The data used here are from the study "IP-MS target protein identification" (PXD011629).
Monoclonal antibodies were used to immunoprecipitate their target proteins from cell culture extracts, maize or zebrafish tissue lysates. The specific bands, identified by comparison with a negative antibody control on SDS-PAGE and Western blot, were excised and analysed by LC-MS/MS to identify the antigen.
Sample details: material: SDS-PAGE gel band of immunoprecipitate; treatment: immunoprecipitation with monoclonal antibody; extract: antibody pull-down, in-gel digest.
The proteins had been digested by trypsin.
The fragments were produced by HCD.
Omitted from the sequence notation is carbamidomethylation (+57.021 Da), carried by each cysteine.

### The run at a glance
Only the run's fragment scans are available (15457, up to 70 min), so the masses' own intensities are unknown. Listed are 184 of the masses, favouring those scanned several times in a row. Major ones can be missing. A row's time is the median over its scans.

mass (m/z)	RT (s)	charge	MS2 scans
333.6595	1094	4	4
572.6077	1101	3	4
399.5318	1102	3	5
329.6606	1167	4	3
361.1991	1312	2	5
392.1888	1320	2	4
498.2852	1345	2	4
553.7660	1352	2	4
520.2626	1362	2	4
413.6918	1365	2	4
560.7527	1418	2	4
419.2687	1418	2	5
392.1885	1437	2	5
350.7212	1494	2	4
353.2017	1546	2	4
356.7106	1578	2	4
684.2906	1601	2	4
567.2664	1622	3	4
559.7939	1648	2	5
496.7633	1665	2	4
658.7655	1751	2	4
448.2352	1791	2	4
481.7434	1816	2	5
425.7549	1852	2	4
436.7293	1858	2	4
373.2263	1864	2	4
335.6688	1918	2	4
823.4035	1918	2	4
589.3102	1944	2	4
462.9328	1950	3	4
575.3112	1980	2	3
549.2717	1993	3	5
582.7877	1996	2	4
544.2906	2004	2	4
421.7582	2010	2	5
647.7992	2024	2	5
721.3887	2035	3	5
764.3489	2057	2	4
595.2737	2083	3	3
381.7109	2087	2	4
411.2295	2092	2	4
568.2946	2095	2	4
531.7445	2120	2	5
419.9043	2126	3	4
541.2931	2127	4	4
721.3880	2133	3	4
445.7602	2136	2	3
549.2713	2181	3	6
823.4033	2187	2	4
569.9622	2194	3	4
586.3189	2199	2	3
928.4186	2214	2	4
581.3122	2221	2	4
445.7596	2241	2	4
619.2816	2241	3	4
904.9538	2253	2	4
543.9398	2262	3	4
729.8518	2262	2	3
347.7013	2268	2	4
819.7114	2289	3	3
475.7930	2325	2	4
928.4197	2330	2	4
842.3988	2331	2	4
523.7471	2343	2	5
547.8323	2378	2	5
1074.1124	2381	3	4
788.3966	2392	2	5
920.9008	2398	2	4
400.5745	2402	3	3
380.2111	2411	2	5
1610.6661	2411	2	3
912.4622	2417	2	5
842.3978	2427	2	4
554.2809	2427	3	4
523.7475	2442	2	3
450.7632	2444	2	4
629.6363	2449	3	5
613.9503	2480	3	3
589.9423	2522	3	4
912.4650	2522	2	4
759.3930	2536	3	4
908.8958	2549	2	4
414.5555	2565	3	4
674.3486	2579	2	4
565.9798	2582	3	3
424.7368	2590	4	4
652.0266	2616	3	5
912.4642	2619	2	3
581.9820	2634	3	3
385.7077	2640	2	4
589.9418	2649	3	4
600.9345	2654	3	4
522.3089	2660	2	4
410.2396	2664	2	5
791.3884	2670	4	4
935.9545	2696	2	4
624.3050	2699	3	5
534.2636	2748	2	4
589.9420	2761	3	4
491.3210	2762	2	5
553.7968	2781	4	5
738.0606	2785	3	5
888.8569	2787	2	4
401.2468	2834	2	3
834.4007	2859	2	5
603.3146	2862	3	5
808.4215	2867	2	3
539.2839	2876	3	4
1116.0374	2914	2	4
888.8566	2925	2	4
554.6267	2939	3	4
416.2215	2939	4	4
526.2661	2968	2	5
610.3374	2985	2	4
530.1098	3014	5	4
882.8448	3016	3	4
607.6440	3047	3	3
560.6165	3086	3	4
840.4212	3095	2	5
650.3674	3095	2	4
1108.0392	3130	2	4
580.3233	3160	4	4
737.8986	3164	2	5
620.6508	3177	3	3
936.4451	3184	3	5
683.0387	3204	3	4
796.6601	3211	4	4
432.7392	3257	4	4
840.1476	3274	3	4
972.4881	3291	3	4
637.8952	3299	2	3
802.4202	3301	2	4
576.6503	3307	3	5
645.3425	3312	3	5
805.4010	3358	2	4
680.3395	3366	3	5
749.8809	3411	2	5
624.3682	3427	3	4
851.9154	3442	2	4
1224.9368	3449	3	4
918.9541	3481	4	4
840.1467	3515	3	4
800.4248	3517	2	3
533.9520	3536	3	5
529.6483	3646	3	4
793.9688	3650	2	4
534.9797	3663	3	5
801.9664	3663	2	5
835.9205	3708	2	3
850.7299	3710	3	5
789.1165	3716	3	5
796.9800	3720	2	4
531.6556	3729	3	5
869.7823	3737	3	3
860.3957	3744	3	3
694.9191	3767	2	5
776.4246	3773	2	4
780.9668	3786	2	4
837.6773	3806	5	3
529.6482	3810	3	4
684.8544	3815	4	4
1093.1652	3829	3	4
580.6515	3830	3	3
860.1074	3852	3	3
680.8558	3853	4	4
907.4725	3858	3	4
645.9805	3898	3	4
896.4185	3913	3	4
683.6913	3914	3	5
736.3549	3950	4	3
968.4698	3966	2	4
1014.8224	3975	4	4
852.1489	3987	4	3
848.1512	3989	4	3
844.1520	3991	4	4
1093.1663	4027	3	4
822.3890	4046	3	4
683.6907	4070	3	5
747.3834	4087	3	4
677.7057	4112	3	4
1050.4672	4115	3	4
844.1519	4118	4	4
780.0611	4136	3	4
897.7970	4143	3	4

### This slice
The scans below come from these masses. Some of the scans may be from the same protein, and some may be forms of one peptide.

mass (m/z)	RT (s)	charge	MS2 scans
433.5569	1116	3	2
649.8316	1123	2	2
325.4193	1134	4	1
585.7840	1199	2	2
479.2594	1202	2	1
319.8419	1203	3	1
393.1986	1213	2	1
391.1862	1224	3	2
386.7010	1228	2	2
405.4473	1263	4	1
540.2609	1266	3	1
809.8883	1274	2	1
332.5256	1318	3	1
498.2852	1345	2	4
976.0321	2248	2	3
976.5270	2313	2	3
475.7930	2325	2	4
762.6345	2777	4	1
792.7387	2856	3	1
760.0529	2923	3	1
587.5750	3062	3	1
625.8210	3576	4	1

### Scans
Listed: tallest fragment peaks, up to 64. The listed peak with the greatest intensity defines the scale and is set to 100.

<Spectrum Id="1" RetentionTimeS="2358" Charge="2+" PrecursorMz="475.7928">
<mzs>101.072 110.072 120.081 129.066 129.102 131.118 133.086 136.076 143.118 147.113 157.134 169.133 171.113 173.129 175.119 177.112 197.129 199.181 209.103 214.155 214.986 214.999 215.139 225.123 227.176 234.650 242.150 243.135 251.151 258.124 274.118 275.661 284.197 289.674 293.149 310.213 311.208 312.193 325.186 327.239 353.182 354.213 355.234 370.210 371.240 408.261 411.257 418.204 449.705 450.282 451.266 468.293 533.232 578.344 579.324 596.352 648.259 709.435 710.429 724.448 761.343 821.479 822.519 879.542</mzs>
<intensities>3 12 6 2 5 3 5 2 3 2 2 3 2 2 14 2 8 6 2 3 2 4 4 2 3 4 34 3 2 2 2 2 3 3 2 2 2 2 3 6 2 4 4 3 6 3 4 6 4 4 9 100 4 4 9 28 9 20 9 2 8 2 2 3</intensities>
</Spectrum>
Peak annotations: 175.119: y1, 371.240: y3, 468.293: y4, 234.650: y4++, 596.352: y5, 709.435: y6, 822.519: y7, 879.542: y8, 129.066: b2, 242.150: b3, 355.234: b4, 354.213: y3-NH3, 450.282: y4-H2O, 451.266: y4-NH3, 579.324: y5-NH3, 101.072: a2, 214.155: a3, 327.239: a4, 143.118: int. GL-CO, 169.133: int. PV-CO, 171.113: int. GL, 197.129: int. PV, 199.181: int. LL-CO, 227.176: int. LL, 284.197: int. GLL
Candidate: AGLLQPPVR (99%)

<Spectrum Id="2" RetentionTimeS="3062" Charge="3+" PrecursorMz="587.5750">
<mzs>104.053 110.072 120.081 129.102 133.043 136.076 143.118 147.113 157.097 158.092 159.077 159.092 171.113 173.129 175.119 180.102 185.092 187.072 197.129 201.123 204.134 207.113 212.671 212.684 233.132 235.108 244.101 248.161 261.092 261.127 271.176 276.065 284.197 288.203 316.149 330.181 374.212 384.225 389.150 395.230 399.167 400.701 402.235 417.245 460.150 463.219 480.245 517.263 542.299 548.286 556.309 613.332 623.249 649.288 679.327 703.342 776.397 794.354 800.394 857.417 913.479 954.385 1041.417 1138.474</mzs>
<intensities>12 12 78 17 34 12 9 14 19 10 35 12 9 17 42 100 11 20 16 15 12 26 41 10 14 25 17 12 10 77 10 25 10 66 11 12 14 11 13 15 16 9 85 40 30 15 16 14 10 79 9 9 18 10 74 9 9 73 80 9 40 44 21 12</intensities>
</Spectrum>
Peak annotations: 175.119: y1, 288.203: y2, 417.245: y3, 548.286: y4, 679.327: y5, 794.354: y6, 954.385: y7, 1041.417: y8, 1138.474: y9, 235.108: b2, 463.219: b4, 623.249: b5, 158.092: y1-NH3, 271.176: y2-NH3, 330.181: b3-H2O, 207.113: a2, 316.149: int. SLD, 389.150: int. LDC, 460.150: int. DCPS, 104.053: Imm-M, 120.081: Imm-F, 133.043: Imm-C(cam)
Candidate: FSLDCPSCDMMELR (99%)
Another precursor seems to contribute: IM(+15.99)LPWDPTGK (2+), giving 147.113: y1, 204.134: y2, 261.127: b2, 374.212: b3, 402.235: y4, 517.263: y5, 703.342: y6, 800.394: y7, 913.479: y8

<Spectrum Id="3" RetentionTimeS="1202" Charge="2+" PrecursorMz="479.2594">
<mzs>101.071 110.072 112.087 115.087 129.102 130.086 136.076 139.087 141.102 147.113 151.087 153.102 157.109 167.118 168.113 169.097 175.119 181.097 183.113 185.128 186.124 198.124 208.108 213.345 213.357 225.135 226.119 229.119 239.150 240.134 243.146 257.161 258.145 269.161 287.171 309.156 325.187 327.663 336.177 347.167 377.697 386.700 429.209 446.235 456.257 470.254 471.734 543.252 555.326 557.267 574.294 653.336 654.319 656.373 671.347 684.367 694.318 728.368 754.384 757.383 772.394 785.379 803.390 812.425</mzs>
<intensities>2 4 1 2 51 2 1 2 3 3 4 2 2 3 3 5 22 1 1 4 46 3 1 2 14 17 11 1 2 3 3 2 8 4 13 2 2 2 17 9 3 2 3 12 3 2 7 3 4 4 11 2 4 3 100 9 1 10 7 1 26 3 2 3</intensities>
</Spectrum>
Peak annotations: 175.119: y1, 347.167: y3, 446.235: y4, 574.294: y5, 671.347: y6, 336.177: y6++, 772.394: y7, 386.700: y7++, 186.124: b2, 287.171: b3, 157.109: y1-H2O, 429.209: y4-NH3, 557.267: y5-NH3, 653.336: y6-H2O, 654.319: y6-NH3, 327.663: y6-NH3++, 754.384: y7-H2O, 377.697: y7-H2O++, 168.113: b2-H2O, 169.097: b2-NH3, 269.161: b3-H2O, 470.254: precursor-H2O++, 198.124: int. PQ-CO, 226.119: int. PQ, 325.187: int. PQV, 101.071: Imm-Q, 112.087: Imm-R-NH3
Candidate: GKTPQVGDR (99%)

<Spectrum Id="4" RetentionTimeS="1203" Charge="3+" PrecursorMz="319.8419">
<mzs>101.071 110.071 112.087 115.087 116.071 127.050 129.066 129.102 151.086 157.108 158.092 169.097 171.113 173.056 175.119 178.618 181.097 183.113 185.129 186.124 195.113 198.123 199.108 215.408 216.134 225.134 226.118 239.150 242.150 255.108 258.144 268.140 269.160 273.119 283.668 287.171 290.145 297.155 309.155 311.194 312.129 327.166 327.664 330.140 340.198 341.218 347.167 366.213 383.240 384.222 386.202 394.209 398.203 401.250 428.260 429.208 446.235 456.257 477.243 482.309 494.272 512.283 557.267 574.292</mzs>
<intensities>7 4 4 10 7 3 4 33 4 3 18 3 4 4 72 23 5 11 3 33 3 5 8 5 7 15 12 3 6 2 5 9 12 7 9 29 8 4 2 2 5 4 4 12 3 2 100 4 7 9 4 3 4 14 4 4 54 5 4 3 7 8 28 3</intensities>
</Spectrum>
Same neutral mass as scan 3, at another charge and at about the same time. Shared peaks include that scan's b2, b3, y1, y3, y4 and y5.
Peak annotations: 175.119: y1, 290.145: y2, 347.167: y3, 446.235: y4, 574.292: y5, 186.124: b2, 287.171: b3, 384.222: b4, 512.283: b5, 157.108: y1-H2O, 158.092: y1-NH3, 273.119: y2-NH3, 330.140: y3-NH3, 429.208: y4-NH3, 557.267: y5-NH3, 327.664: y6-NH3++, 169.097: b2-NH3, 269.160: b3-H2O, 366.213: b4-H2O, 494.272: b5-H2O, 171.113: int. TP-CO, 173.056: int. GD, 181.097: int. TP-H2O, 198.123: int. PQ-CO, 199.108: int. TP, 226.118: int. PQ, 309.155: int. TPQ-H2O, 327.166: int. TPQ, 101.071: Imm-Q, 112.087: Imm-R-NH3
Candidate: GKTPQVGDR (99%)

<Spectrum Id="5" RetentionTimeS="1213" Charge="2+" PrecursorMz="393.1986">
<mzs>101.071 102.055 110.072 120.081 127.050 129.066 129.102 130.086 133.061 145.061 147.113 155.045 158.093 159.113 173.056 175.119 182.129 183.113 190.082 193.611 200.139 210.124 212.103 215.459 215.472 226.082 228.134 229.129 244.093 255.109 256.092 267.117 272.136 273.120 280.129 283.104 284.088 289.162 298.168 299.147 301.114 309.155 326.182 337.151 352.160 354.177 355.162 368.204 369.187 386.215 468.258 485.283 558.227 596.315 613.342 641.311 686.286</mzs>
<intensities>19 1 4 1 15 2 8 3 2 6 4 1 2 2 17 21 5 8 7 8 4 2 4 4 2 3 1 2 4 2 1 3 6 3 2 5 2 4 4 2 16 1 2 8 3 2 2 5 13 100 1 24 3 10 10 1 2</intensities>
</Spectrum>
Peak annotations: 175.119: y1, 289.162: y2, 386.215: y3, 485.283: y4, 613.342: y5, 173.056: b2, 301.114: b3, 158.093: y1-NH3, 272.136: y2-NH3, 368.204: y3-H2O, 369.187: y3-NH3, 468.258: y4-NH3, 596.315: y5-NH3, 155.045: b2-H2O, 283.104: b3-H2O, 284.088: b3-NH3, 145.061: a2, 273.120: a3, 200.139: int. QV-CO, 212.103: int. PN, 228.134: int. QV, 244.093: int. DQ, 101.071: Imm-Q
Candidate: GDQVPNR (98%)

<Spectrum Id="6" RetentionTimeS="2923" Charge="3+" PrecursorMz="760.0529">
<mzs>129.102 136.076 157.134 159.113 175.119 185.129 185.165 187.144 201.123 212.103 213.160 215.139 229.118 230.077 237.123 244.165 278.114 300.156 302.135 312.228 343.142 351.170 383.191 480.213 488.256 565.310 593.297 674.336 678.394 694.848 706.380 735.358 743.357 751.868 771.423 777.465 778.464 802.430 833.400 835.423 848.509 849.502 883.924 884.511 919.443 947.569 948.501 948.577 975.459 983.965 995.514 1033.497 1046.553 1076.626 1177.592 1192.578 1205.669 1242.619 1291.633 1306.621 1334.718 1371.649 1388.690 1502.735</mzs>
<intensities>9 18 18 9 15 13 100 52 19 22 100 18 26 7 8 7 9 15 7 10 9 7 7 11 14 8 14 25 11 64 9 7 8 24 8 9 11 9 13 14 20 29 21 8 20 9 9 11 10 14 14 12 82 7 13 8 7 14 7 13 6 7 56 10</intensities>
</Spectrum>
Peak annotations: 175.119: y1, 488.256: y4, 674.336: y5, 802.430: y6, 1046.553: y8, 1177.592: y9, 1291.633: y10, 1388.690: y11, 694.848: y11++, 1502.735: y12, 751.868: y12++, 833.400: y13++, 883.924: y14++, 919.443: y15++, 983.965: y16++, 1033.497: y17++, 213.160: b2, 312.228: b3, 1371.649: y11-NH3, 743.357: y12-NH3++, 975.459: y16-NH3++, 185.165: a2, 201.123: int. VE-CO, 212.103: int. NP, 229.118: int. VE, 278.114: int. YN, 300.156: int. VEA, 302.135: int. EAT, 343.142: int. PNM, 136.076: Imm-Y
Candidate: VLVEATYNPNMPFKWNAQR (99%)
Another precursor seems to contribute: TLNDELEIIEGM(+15.99)K (2+), giving 215.139: b2, 351.170: y3, 480.213: y4, 593.297: y5, 706.380: y6, 835.423: y7, 948.501: y8, 1192.578: y10, 1306.621: y11

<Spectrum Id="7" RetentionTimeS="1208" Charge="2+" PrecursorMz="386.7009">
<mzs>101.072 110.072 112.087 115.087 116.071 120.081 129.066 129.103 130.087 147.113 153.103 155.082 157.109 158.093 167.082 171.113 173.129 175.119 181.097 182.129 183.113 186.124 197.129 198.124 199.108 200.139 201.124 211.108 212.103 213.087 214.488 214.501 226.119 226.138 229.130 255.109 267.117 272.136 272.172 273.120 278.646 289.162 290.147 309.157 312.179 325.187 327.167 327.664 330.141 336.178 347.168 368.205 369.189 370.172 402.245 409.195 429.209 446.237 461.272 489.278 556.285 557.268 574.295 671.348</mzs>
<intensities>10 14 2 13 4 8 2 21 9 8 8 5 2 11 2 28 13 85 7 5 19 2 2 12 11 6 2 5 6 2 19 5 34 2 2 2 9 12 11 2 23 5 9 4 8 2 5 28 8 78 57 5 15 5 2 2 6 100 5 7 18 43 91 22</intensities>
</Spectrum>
Relative to scan 4, the neutral mass is about 185.12 Da lighter. Shared peaks include scan 4's y1, y2, y3, y4 and y5. Moved by the same mass: scan 4's b4 to 199.108 (b2 here), b5 to 327.167 (b3 here).
Peak annotations: 175.119: y1, 290.147: y2, 347.168: y3, 446.237: y4, 574.295: y5, 671.348: y6, 336.178: y6++, 199.108: b2, 327.167: b3, 157.109: y1-H2O, 158.093: y1-NH3, 272.136: y2-H2O, 273.120: y2-NH3, 330.141: y3-NH3, 429.209: y4-NH3, 556.285: y5-H2O, 557.268: y5-NH3, 278.646: y5-H2O++, 327.664: y6-NH3++, 181.097: b2-H2O, 309.157: b3-H2O, 171.113: a2, 198.124: int. PQ-CO, 226.119: int. PQ, 325.187: int. PQV, 101.072: Imm-Q, 112.087: Imm-R-NH3
Candidate: TPQVGDR (99%)

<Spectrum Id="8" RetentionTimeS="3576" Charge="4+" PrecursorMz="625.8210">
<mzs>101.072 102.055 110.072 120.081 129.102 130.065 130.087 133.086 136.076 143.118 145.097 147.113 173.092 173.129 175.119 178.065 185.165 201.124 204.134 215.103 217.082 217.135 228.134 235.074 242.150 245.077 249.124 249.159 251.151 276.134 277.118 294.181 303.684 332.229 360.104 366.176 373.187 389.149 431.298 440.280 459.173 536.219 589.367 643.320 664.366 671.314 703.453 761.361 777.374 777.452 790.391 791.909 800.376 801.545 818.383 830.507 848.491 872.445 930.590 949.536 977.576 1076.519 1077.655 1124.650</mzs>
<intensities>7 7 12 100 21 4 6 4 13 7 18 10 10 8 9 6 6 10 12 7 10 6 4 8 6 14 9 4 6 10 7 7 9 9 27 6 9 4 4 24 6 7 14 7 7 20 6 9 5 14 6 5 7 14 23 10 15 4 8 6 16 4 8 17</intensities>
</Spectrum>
Peak annotations: 147.113: y1, 204.134: y2, 332.229: y3, 431.298: y4, 589.367: y6, 830.507: y8, 977.576: y9, 1124.650: y10, 791.909: y14++, 251.151: b2, 366.176: b3, 671.314: b6, 818.383: b7, 129.102: y1-H2O, 130.087: y1-NH3, 800.376: b7-H2O, 643.320: a6, 790.391: a7, 360.104: int. DED, 459.173: int. VDED, 101.072: Imm-Q, 102.055: Imm-E, 110.072: Imm-H, 120.081: Imm-F
Candidate: LHDTFGFVDEDVFFQLSAVKGK at M+1 (99%)

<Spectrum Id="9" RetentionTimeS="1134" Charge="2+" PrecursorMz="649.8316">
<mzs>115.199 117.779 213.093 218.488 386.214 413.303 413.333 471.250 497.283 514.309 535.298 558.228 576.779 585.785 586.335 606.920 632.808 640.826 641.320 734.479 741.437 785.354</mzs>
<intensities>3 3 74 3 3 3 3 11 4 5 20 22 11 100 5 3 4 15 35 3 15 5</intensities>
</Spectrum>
Peak annotations: 514.309: y4, 741.437: y6, 535.298: y9++, 558.228: b5, 785.354: b7, 576.779: b10++, 497.283: y4-NH3, 640.826: precursor-H2O++, 641.320: precursor-NH3++
Candidate: NDRGDQVPNRK (90%)

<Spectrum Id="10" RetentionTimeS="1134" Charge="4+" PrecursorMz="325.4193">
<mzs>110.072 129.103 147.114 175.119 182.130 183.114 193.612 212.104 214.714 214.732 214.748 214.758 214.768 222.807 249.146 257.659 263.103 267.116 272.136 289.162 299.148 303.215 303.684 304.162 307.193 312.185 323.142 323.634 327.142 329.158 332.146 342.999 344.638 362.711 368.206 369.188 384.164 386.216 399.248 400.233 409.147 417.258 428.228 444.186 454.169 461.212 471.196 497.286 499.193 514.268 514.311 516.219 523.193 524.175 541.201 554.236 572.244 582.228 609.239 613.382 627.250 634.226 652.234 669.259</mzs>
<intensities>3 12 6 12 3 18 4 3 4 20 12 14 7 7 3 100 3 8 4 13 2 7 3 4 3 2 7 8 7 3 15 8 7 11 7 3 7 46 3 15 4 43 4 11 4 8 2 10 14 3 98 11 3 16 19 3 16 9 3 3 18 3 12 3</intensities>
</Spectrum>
Peak annotations: 147.114: y1, 303.215: y2, 417.258: y3, 514.311: y4, 257.659: y4++, 613.382: y5, 307.193: y5++, 129.103: y1-H2O, 399.248: y3-H2O, 400.233: y3-NH3, 497.286: y4-NH3, 249.146: y4-NH3++, 362.711: y6-NH3++, 541.201: b5-NH3, 669.259: b6-NH3, 212.104: int. PN, 272.136: int. DR, 329.158: int. DRG, 368.206: int. PNR, 444.186: int. DRGD
Candidate: NDRGDQVPNRK (99%)

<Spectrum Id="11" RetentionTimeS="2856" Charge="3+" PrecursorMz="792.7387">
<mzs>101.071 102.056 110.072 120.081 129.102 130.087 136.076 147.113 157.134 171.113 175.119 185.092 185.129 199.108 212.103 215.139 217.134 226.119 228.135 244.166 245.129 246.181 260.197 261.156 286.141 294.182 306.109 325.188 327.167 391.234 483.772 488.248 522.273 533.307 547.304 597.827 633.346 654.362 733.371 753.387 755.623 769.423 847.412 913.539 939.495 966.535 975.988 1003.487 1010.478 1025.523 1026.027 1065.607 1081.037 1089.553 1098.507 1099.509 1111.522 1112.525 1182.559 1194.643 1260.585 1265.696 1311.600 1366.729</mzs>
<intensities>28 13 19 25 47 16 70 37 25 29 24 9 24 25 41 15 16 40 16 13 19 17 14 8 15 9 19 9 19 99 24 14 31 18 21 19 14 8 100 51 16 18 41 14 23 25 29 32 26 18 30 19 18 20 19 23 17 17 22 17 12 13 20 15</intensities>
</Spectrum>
Peak annotations: 147.113: y1, 294.182: y2, 391.234: y3, 522.273: y4, 733.371: y6, 847.412: y7, 1010.478: y8, 1111.522: y9, 1182.559: y10, 1311.600: y11, 975.988: y17++, 1025.523: y18++, 1089.553: y19++, 199.108: b2, 327.167: b3, 966.535: b9, 483.772: b9++, 1065.607: b10, 533.307: b10++, 1194.643: b11, 597.827: b11++, 1265.696: b12, 633.346: b12++, 1366.729: b13, 129.102: y1-H2O, 130.087: y1-NH3, 1081.037: y19-NH3++, 171.113: a2, 212.103: int. NP, 217.134: int. PF-CO, 226.119: int. PQ, 228.135: int. QV, 245.129: int. PF, 325.188: int. PQV, 101.071: Imm-Q, 102.056: Imm-E, 120.081: Imm-F, 136.076: Imm-Y, 1026.027: y18++ isotope, 1112.525: y9 isotope
Candidate: TPQVGDRVLVEATYNPNMPFK (99%)

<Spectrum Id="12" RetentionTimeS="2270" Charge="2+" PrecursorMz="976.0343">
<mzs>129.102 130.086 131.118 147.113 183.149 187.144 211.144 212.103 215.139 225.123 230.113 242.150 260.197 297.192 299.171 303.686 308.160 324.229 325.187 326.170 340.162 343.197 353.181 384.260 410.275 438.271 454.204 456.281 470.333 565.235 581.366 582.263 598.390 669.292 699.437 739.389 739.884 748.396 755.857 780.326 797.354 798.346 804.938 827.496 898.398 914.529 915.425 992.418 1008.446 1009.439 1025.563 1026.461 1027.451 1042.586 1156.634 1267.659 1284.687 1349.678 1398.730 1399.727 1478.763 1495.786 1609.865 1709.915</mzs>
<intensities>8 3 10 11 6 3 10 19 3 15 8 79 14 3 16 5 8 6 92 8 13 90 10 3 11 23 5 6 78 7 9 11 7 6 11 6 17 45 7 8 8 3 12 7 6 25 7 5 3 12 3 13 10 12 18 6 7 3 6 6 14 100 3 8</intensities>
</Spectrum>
Peak annotations: 147.113: y1, 260.197: y2, 470.333: y4, 598.390: y5, 699.437: y6, 827.496: y7, 914.529: y8, 1042.586: y9, 1156.634: y10, 1284.687: y11, 1398.730: y12, 1495.786: y13, 748.396: y13++, 804.938: y14++, 1709.915: y15, 242.150: b2, 343.197: b3, 456.281: b4, 129.102: y1-H2O, 130.086: y1-NH3, 581.366: y5-NH3, 1025.563: y9-NH3, 1267.659: y11-NH3, 1478.763: y13-NH3, 739.389: y13-H2O++, 739.884: y13-NH3++, 225.123: b2-NH3, 325.187: b3-H2O, 326.170: b3-NH3, 438.271: b4-H2O, 183.149: int. LP-CO, 187.144: int. TL-CO, 211.144: int. LP, 212.103: int. PN, 215.139: int. TL, 230.113: int. QT, 324.229: int. PLL, 340.162: int. PNQ, 454.204: int. PNQN, 582.263: int. PNQNQ, 669.292: int. PNQNQS, 1399.727: y12 isotope
Candidate: IQTLPNQNQSQTQPLLK (99%)

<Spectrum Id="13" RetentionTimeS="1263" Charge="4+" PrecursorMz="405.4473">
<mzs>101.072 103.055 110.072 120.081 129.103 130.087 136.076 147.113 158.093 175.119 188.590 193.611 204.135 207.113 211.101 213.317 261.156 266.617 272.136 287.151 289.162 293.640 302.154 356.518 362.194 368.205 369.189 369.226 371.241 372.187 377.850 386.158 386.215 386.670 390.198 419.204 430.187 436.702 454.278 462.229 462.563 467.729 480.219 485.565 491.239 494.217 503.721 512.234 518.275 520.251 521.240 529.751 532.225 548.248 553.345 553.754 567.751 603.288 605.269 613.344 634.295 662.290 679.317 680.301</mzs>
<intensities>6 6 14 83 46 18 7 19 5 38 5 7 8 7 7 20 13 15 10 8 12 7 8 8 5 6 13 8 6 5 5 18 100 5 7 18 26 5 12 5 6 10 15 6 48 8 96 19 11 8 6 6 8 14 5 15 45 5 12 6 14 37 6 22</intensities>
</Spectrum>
Compared with scan 5, this peptide measures about 833.38 Da heavier. The peaks in common include that scan's y1, y2, y3 and y5.
Peak annotations: 175.119: y1, 289.162: y2, 386.215: y3, 193.611: y3++, 613.344: y5, 462.229: y12+++, 491.239: y13+++, 503.721: b9++, 567.751: b10++, 158.093: y1-NH3, 272.136: y2-NH3, 368.205: y3-H2O, 369.189: y3-NH3, 520.251: y9-NH3++, 207.113: a2, 101.072: Imm-Q, 120.081: Imm-F, 462.563: y12+++ isotope
Candidate: FSGRN(+0.98)DRGDQVPNR (85%); alternatively other (15%)

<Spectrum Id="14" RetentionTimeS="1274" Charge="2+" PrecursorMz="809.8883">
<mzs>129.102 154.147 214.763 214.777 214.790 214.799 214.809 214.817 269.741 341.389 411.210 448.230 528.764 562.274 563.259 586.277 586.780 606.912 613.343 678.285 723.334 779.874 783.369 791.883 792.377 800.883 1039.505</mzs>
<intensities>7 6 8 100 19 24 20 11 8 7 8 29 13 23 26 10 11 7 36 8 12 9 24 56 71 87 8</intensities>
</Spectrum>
Peak annotations: 613.343: y5, 528.764: y9++, 586.277: y10++, 448.230: b4, 563.259: b5, 678.285: b6, 800.883: precursor-H2O++, 586.780: y10++ isotope
Candidate: FSGRN(+0.98)DRGDQVPNR (80%); alternatively other (20%)

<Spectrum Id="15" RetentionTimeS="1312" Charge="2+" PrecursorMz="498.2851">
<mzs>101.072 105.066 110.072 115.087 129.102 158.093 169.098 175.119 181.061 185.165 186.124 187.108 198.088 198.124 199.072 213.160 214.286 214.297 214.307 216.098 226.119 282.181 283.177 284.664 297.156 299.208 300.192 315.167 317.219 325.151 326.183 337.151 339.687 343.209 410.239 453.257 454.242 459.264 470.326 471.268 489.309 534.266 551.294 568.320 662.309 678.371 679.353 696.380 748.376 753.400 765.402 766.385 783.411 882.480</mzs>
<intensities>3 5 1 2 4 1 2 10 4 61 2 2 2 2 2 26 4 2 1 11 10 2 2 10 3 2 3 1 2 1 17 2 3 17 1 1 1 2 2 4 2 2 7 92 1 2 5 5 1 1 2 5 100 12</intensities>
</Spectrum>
Peak annotations: 175.119: y1, 343.209: y3, 471.268: y4, 568.320: y5, 284.664: y5++, 696.380: y6, 783.411: y7, 882.480: y8, 213.160: b2, 300.192: b3, 158.093: y1-NH3, 326.183: y3-NH3, 453.257: y4-H2O, 454.242: y4-NH3, 551.294: y5-NH3, 679.353: y6-NH3, 765.402: y7-H2O, 766.385: y7-NH3, 282.181: b3-H2O, 410.239: b4-H2O, 185.165: a2, 169.098: int. PA, 187.108: int. VS, 198.088: int. SQ-H2O, 198.124: int. QP-CO, 216.098: int. SQ, 226.119: int. QP, 297.156: int. QPA, 315.167: int. VSQ, 101.072: Imm-Q
Candidate: IVSQPQPAR (99%)

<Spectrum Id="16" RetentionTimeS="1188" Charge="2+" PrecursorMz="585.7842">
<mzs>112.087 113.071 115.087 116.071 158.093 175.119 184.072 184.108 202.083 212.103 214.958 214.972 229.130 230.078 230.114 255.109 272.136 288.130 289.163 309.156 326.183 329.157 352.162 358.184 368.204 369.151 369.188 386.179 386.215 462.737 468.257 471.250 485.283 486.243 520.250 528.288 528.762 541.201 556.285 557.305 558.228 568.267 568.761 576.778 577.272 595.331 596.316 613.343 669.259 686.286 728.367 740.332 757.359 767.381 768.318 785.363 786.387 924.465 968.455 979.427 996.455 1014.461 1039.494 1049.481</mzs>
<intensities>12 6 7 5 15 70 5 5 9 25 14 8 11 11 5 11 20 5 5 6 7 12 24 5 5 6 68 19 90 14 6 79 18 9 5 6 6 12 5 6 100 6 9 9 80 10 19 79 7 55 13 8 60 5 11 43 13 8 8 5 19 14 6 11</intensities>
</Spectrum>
Against scan 10, this peptide measures about 128.09 Da lighter. Moved by the same mass: that scan's y2 to 175.119 (y1 here), y3 to 289.163 (y2 here), y4 to 386.215 (y3 here), y5 to 485.283 (y4 here).
Peak annotations: 175.119: y1, 289.163: y2, 386.215: y3, 485.283: y4, 613.343: y5, 728.367: y6, 471.250: y8++, 528.762: y9++, 230.078: b2, 386.179: b3, 558.228: b5, 686.286: b6, 785.363: b7, 996.455: b9, 158.093: y1-NH3, 272.136: y2-NH3, 368.204: y3-H2O, 369.188: y3-NH3, 468.257: y4-NH3, 596.316: y5-NH3, 767.381: y7-H2O, 924.465: y8-NH3, 462.737: y8-NH3++, 1039.494: y9-NH3, 520.250: y9-NH3++, 369.151: b3-NH3, 541.201: b5-NH3, 669.259: b6-NH3, 979.427: b9-NH3, 202.083: a2, 358.184: a3, 757.359: a7, 968.455: a9, 576.778: precursor-H2O++, 577.272: precursor-NH3++, 184.108: int. PN-CO, 212.103: int. PN, 329.157: int. DRG, 112.087: Imm-R-NH3
Candidate: NDRGDQVPNR (99%)

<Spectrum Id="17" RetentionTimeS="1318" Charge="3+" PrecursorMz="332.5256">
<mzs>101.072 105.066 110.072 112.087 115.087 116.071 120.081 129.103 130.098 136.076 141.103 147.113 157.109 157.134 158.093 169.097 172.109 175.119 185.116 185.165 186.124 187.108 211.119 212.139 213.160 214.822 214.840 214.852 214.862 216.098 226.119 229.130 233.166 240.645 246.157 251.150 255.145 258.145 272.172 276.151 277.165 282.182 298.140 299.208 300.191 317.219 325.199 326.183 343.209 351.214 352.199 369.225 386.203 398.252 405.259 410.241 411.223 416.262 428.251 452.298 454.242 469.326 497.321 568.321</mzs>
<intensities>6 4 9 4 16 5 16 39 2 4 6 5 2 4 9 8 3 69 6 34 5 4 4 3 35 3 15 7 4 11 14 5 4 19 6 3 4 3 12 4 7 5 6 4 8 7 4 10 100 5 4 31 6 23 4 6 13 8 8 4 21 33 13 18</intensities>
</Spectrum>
Same neutral mass as scan 15, at another charge and at about the same time. The peaks in common include scan 15's b2, b3, y1, y3 and y5.
Peak annotations: 175.119: y1, 246.157: y2, 343.209: y3, 172.109: y3++, 568.321: y5, 213.160: b2, 300.191: b3, 428.251: b4, 157.109: y1-H2O, 158.093: y1-NH3, 229.130: y2-NH3, 325.199: y3-H2O, 326.183: y3-NH3, 454.242: y4-NH3, 276.151: y5-NH3++, 282.182: b3-H2O, 410.241: b4-H2O, 411.223: b4-NH3, 185.165: a2, 141.103: int. PA-CO, 169.097: int. PA, 187.108: int. VS, 216.098: int. SQ, 226.119: int. QP, 101.072: Imm-Q, 112.087: Imm-R-NH3
Candidate: IVSQPQPAR (99%)

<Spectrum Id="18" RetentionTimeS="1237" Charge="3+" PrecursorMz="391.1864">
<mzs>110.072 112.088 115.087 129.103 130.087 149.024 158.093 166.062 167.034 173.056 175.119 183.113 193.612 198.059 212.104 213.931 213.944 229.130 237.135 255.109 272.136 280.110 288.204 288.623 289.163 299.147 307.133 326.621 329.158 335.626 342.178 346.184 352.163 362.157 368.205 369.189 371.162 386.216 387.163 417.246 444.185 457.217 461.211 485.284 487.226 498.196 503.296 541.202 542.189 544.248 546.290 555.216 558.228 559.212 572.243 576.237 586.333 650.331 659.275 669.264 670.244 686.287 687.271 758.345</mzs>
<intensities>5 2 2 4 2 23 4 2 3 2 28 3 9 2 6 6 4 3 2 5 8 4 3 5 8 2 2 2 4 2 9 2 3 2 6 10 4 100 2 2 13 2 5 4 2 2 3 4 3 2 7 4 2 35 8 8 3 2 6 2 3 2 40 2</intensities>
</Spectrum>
Against scan 16, the neutral mass is about 0.98 Da heavier. Shared peaks include scan 16's y1, y2, y3 and y4. Moved by the same mass: that scan's b3 to 387.163, b5 to 559.212, b6 to 687.271.
Peak annotations: 175.119: y1, 289.163: y2, 386.216: y3, 193.612: y3++, 485.284: y4, 387.163: b3, 444.185: b4, 559.212: b5, 280.110: b5++, 687.271: b6, 158.093: y1-NH3, 272.136: y2-NH3, 368.205: y3-H2O, 369.189: y3-NH3, 541.202: b5-H2O, 542.189: b5-NH3, 669.264: b6-H2O, 670.244: b6-NH3, 335.626: b6-NH3++, 659.275: a6, 173.056: int. GD, 212.104: int. PN, 329.158: int. DRG, 457.217: int. RGDQ, 112.088: Imm-R-NH3
Candidate: N(+0.98)DRGDQVPNR (98%)

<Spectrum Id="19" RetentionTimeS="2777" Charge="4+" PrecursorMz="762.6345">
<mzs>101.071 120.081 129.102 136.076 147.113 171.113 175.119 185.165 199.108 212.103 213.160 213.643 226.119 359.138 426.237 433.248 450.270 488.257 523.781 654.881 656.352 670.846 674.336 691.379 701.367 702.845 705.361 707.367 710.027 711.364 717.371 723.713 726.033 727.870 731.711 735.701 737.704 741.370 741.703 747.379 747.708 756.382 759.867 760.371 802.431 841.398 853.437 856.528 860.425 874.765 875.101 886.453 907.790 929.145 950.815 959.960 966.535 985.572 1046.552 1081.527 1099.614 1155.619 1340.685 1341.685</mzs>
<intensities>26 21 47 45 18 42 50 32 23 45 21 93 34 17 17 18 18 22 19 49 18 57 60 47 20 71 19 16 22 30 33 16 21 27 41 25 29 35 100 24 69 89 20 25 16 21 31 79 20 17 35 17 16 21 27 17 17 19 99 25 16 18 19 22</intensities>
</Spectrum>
Against scan 6, this peptide measures about 769.37 Da heavier. The peaks in common include scan 6's y1, y4, y5, y6 and y8.
Peak annotations: 175.119: y1, 488.257: y4, 674.336: y5, 802.431: y6, 1046.552: y8, 523.781: y8++, 702.845: y11++, 759.867: y12++, 841.398: y13++, 874.765: y22+++, 907.790: y23+++, 199.108: b2, 426.237: b4, 966.535: b9, 1340.685: y11-CH4SO, 670.846: y11-CH4SO++, 727.870: y12-CH4SO++, 171.113: a2, 359.138: int. PNM(+15.99), 101.071: Imm-Q, 120.081: Imm-F, 136.076: Imm-Y, 760.371: y12++ isotope, 875.101: y22+++ isotope, 1341.685: y11-CH4SO isotope
Candidate: TPQVGDRVLVEATYNPNM(+15.99)PFKWNAQR (99%)

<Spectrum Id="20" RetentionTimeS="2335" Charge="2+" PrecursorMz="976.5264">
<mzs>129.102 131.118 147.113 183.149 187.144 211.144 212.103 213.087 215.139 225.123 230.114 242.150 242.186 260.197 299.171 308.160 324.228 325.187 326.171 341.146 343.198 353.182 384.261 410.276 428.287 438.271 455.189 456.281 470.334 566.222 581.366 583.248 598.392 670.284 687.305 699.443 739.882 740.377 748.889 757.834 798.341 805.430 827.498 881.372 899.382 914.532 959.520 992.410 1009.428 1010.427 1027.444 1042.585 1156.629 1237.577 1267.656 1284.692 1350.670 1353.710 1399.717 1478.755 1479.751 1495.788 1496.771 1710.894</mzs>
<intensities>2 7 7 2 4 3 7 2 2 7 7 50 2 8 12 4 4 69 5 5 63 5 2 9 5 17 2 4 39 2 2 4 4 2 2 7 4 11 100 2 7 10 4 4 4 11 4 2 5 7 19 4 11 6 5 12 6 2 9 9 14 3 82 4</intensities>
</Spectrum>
Compared with scan 12, this peptide measures about 0.98 Da heavier. The peaks in common include that scan's y4, y5, y6, y7, y8, y9, y10 and y11. Moved by the same mass, divided by the ion's charge: scan 12's y12 to 1399.717, y13 to 1496.771, y13++ to 748.889, y14++ to 805.430, y15 to 1710.894.
Peak annotations: 147.113: y1, 260.197: y2, 470.334: y4, 598.392: y5, 699.443: y6, 827.498: y7, 914.532: y8, 1042.585: y9, 1156.629: y10, 1284.692: y11, 1399.717: y12, 1496.771: y13, 748.889: y13++, 805.430: y14++, 1710.894: y15, 242.150: b2, 343.198: b3, 456.281: b4, 129.102: y1-H2O, 242.186: y2-H2O, 581.366: y5-NH3, 1267.656: y11-NH3, 1478.755: y13-H2O, 1479.751: y13-NH3, 739.882: y13-H2O++, 740.377: y13-NH3++, 225.123: b2-NH3, 325.187: b3-H2O, 326.171: b3-NH3, 438.271: b4-H2O, 428.287: a4, 183.149: int. LP-CO, 187.144: int. TL-CO, 211.144: int. LP, 212.103: int. QT-H2O, 213.087: int. PN(+0.98), 215.139: int. TL, 230.114: int. QT, 324.228: int. PLL, 341.146: int. PN(+0.98)Q, 455.189: int. PN(+0.98)QN, 583.248: int. PN(+0.98)QNQ
Candidate: IQTLPN(+0.98)QNQSQTQPLLK (99%)

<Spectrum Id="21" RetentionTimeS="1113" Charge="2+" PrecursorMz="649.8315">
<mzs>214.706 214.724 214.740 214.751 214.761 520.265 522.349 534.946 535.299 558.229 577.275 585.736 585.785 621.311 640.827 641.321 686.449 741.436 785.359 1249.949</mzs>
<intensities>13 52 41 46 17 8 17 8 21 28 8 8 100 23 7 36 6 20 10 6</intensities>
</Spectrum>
Same precursor as scan 9 and at about the same time. Shared peaks include that scan's b5, b7, y6 and y9++.
Peak annotations: 741.436: y6, 535.299: y9++, 558.229: b5, 785.359: b7, 640.827: precursor-H2O++, 641.321: precursor-NH3++
Candidate: NDRGDQVPNRK (90%)

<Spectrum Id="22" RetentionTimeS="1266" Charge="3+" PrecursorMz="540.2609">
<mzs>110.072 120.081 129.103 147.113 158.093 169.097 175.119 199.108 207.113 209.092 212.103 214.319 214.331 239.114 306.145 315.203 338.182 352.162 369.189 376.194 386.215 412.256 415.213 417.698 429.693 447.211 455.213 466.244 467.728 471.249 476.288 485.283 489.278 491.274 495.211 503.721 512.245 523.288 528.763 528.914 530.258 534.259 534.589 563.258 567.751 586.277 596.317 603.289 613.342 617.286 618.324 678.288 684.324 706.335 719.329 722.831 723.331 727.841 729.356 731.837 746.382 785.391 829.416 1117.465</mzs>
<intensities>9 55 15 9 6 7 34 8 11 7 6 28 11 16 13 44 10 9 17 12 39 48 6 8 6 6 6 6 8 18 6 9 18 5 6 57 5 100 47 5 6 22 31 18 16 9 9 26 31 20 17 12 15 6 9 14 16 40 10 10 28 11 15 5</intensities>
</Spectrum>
The same neutral mass as scan 13, in a different charge state and at about the same time. Shared peaks include that scan's b9++, b10++, y1, y3 and y5.
Peak annotations: 175.119: y1, 386.215: y3, 485.283: y4, 613.342: y5, 785.391: y7, 471.249: y8++, 528.763: y9++, 586.277: y10++, 563.258: b5, 678.288: b6, 417.698: b7++, 503.721: b9++, 567.751: b10++, 617.286: b11++, 722.831: b13++, 158.093: y1-NH3, 369.189: y3-NH3, 596.317: y5-NH3, 684.324: y12-NH3++, 727.841: y13-NH3++, 495.211: b9-NH3++, 1117.465: b10-NH3, 207.113: a2, 534.259: precursor-H2O+++, 534.589: precursor-NH3+++, 212.103: int. PN, 120.081: Imm-F, 723.331: b13++ isotope
Candidate: FSGRN(+0.98)DRGDQVPNR (99%)

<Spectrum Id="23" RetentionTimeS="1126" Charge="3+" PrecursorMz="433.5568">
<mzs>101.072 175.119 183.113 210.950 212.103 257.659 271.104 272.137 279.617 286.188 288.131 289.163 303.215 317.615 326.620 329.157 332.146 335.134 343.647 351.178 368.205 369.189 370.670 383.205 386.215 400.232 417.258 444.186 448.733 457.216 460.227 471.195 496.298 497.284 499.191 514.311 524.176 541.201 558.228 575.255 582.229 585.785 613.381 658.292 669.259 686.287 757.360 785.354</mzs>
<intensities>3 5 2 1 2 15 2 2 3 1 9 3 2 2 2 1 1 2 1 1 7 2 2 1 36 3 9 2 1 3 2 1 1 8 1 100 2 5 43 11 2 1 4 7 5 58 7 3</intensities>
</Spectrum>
Same neutral mass as scan 9, at another charge and at about the same time. Recurring here: that scan's b5, b7 and y4.
Peak annotations: 303.215: y2, 417.258: y3, 514.311: y4, 257.659: y4++, 613.381: y5, 558.228: b5, 279.617: b5++, 686.287: b6, 343.647: b6++, 785.354: b7, 286.188: y2-NH3, 400.232: y3-NH3, 496.298: y4-H2O, 497.284: y4-NH3, 448.733: y8-NH3++, 541.201: b5-NH3, 271.104: b5-NH3++, 669.259: b6-NH3, 335.134: b6-NH3++, 658.292: a6, 757.360: a7, 212.103: int. PN, 272.137: int. DR, 329.157: int. DRG, 368.205: int. PNR, 444.186: int. DRGD, 457.216: int. RGDQ, 101.072: Imm-Q
Candidate: NDRGDQVPNRK (99%)

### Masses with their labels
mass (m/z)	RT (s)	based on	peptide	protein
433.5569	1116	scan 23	NDRGDQVPNRK	CCAR1
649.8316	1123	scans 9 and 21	NDRGDQVPNRK	CCAR1
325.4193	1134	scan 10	NDRGDQVPNRK	CCAR1
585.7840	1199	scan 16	NDRGDQVPNR	CCAR1
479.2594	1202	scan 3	GKTPQVGDR	CCAR1
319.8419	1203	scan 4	GKTPQVGDR	CCAR1
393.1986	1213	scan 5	GDQVPNR	CCAR1
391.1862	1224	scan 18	N(+0.98)DRGDQVPNR	CCAR1
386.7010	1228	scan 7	TPQVGDR	CCAR1
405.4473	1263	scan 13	FSGRN(+0.98)DRGDQVPNR	CCAR1
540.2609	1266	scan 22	FSGRN(+0.98)DRGDQVPNR	CCAR1
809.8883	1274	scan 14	FSGRN(+0.98)DRGDQVPNR (uncertain)	CCAR1, if the peptide is right
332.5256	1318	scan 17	IVSQPQPAR	CCAR1
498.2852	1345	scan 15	IVSQPQPAR	CCAR1
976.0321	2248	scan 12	IQTLPNQNQSQTQPLLK	CCAR1
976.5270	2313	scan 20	IQTLPN(+0.98)QNQSQTQPLLK	CCAR1
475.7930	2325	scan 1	AGLLQPPVR	CCAR1
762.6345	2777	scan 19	TPQVGDRVLVEATYNPNM(+15.99)PFKWNAQR	CCAR1
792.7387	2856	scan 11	TPQVGDRVLVEATYNPNMPFK	CCAR1
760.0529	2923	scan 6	VLVEATYNPNMPFKWNAQR	CCAR1
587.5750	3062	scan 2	FSLDCPSCDMMELR	CCAR1
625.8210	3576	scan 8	LHDTFGFVDEDVFFQLSAVKGK at M+1	CCAR1

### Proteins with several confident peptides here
- Scans 1, 2, 3, 4, 5, 6, 7, 8, 9, 10, 11, 12, 13, 15, 16, 17, 18, 19, 20, 21, 22 and 23: 14 peptides of Cell division cycle and apoptosis regulator protein 1 (CCAR1, Q8IX12, Homo sapiens). These scans cover residues 157-221, 276-293, 301-315 and 369-382 of its 1150 residues. Scan 14 may belong here too.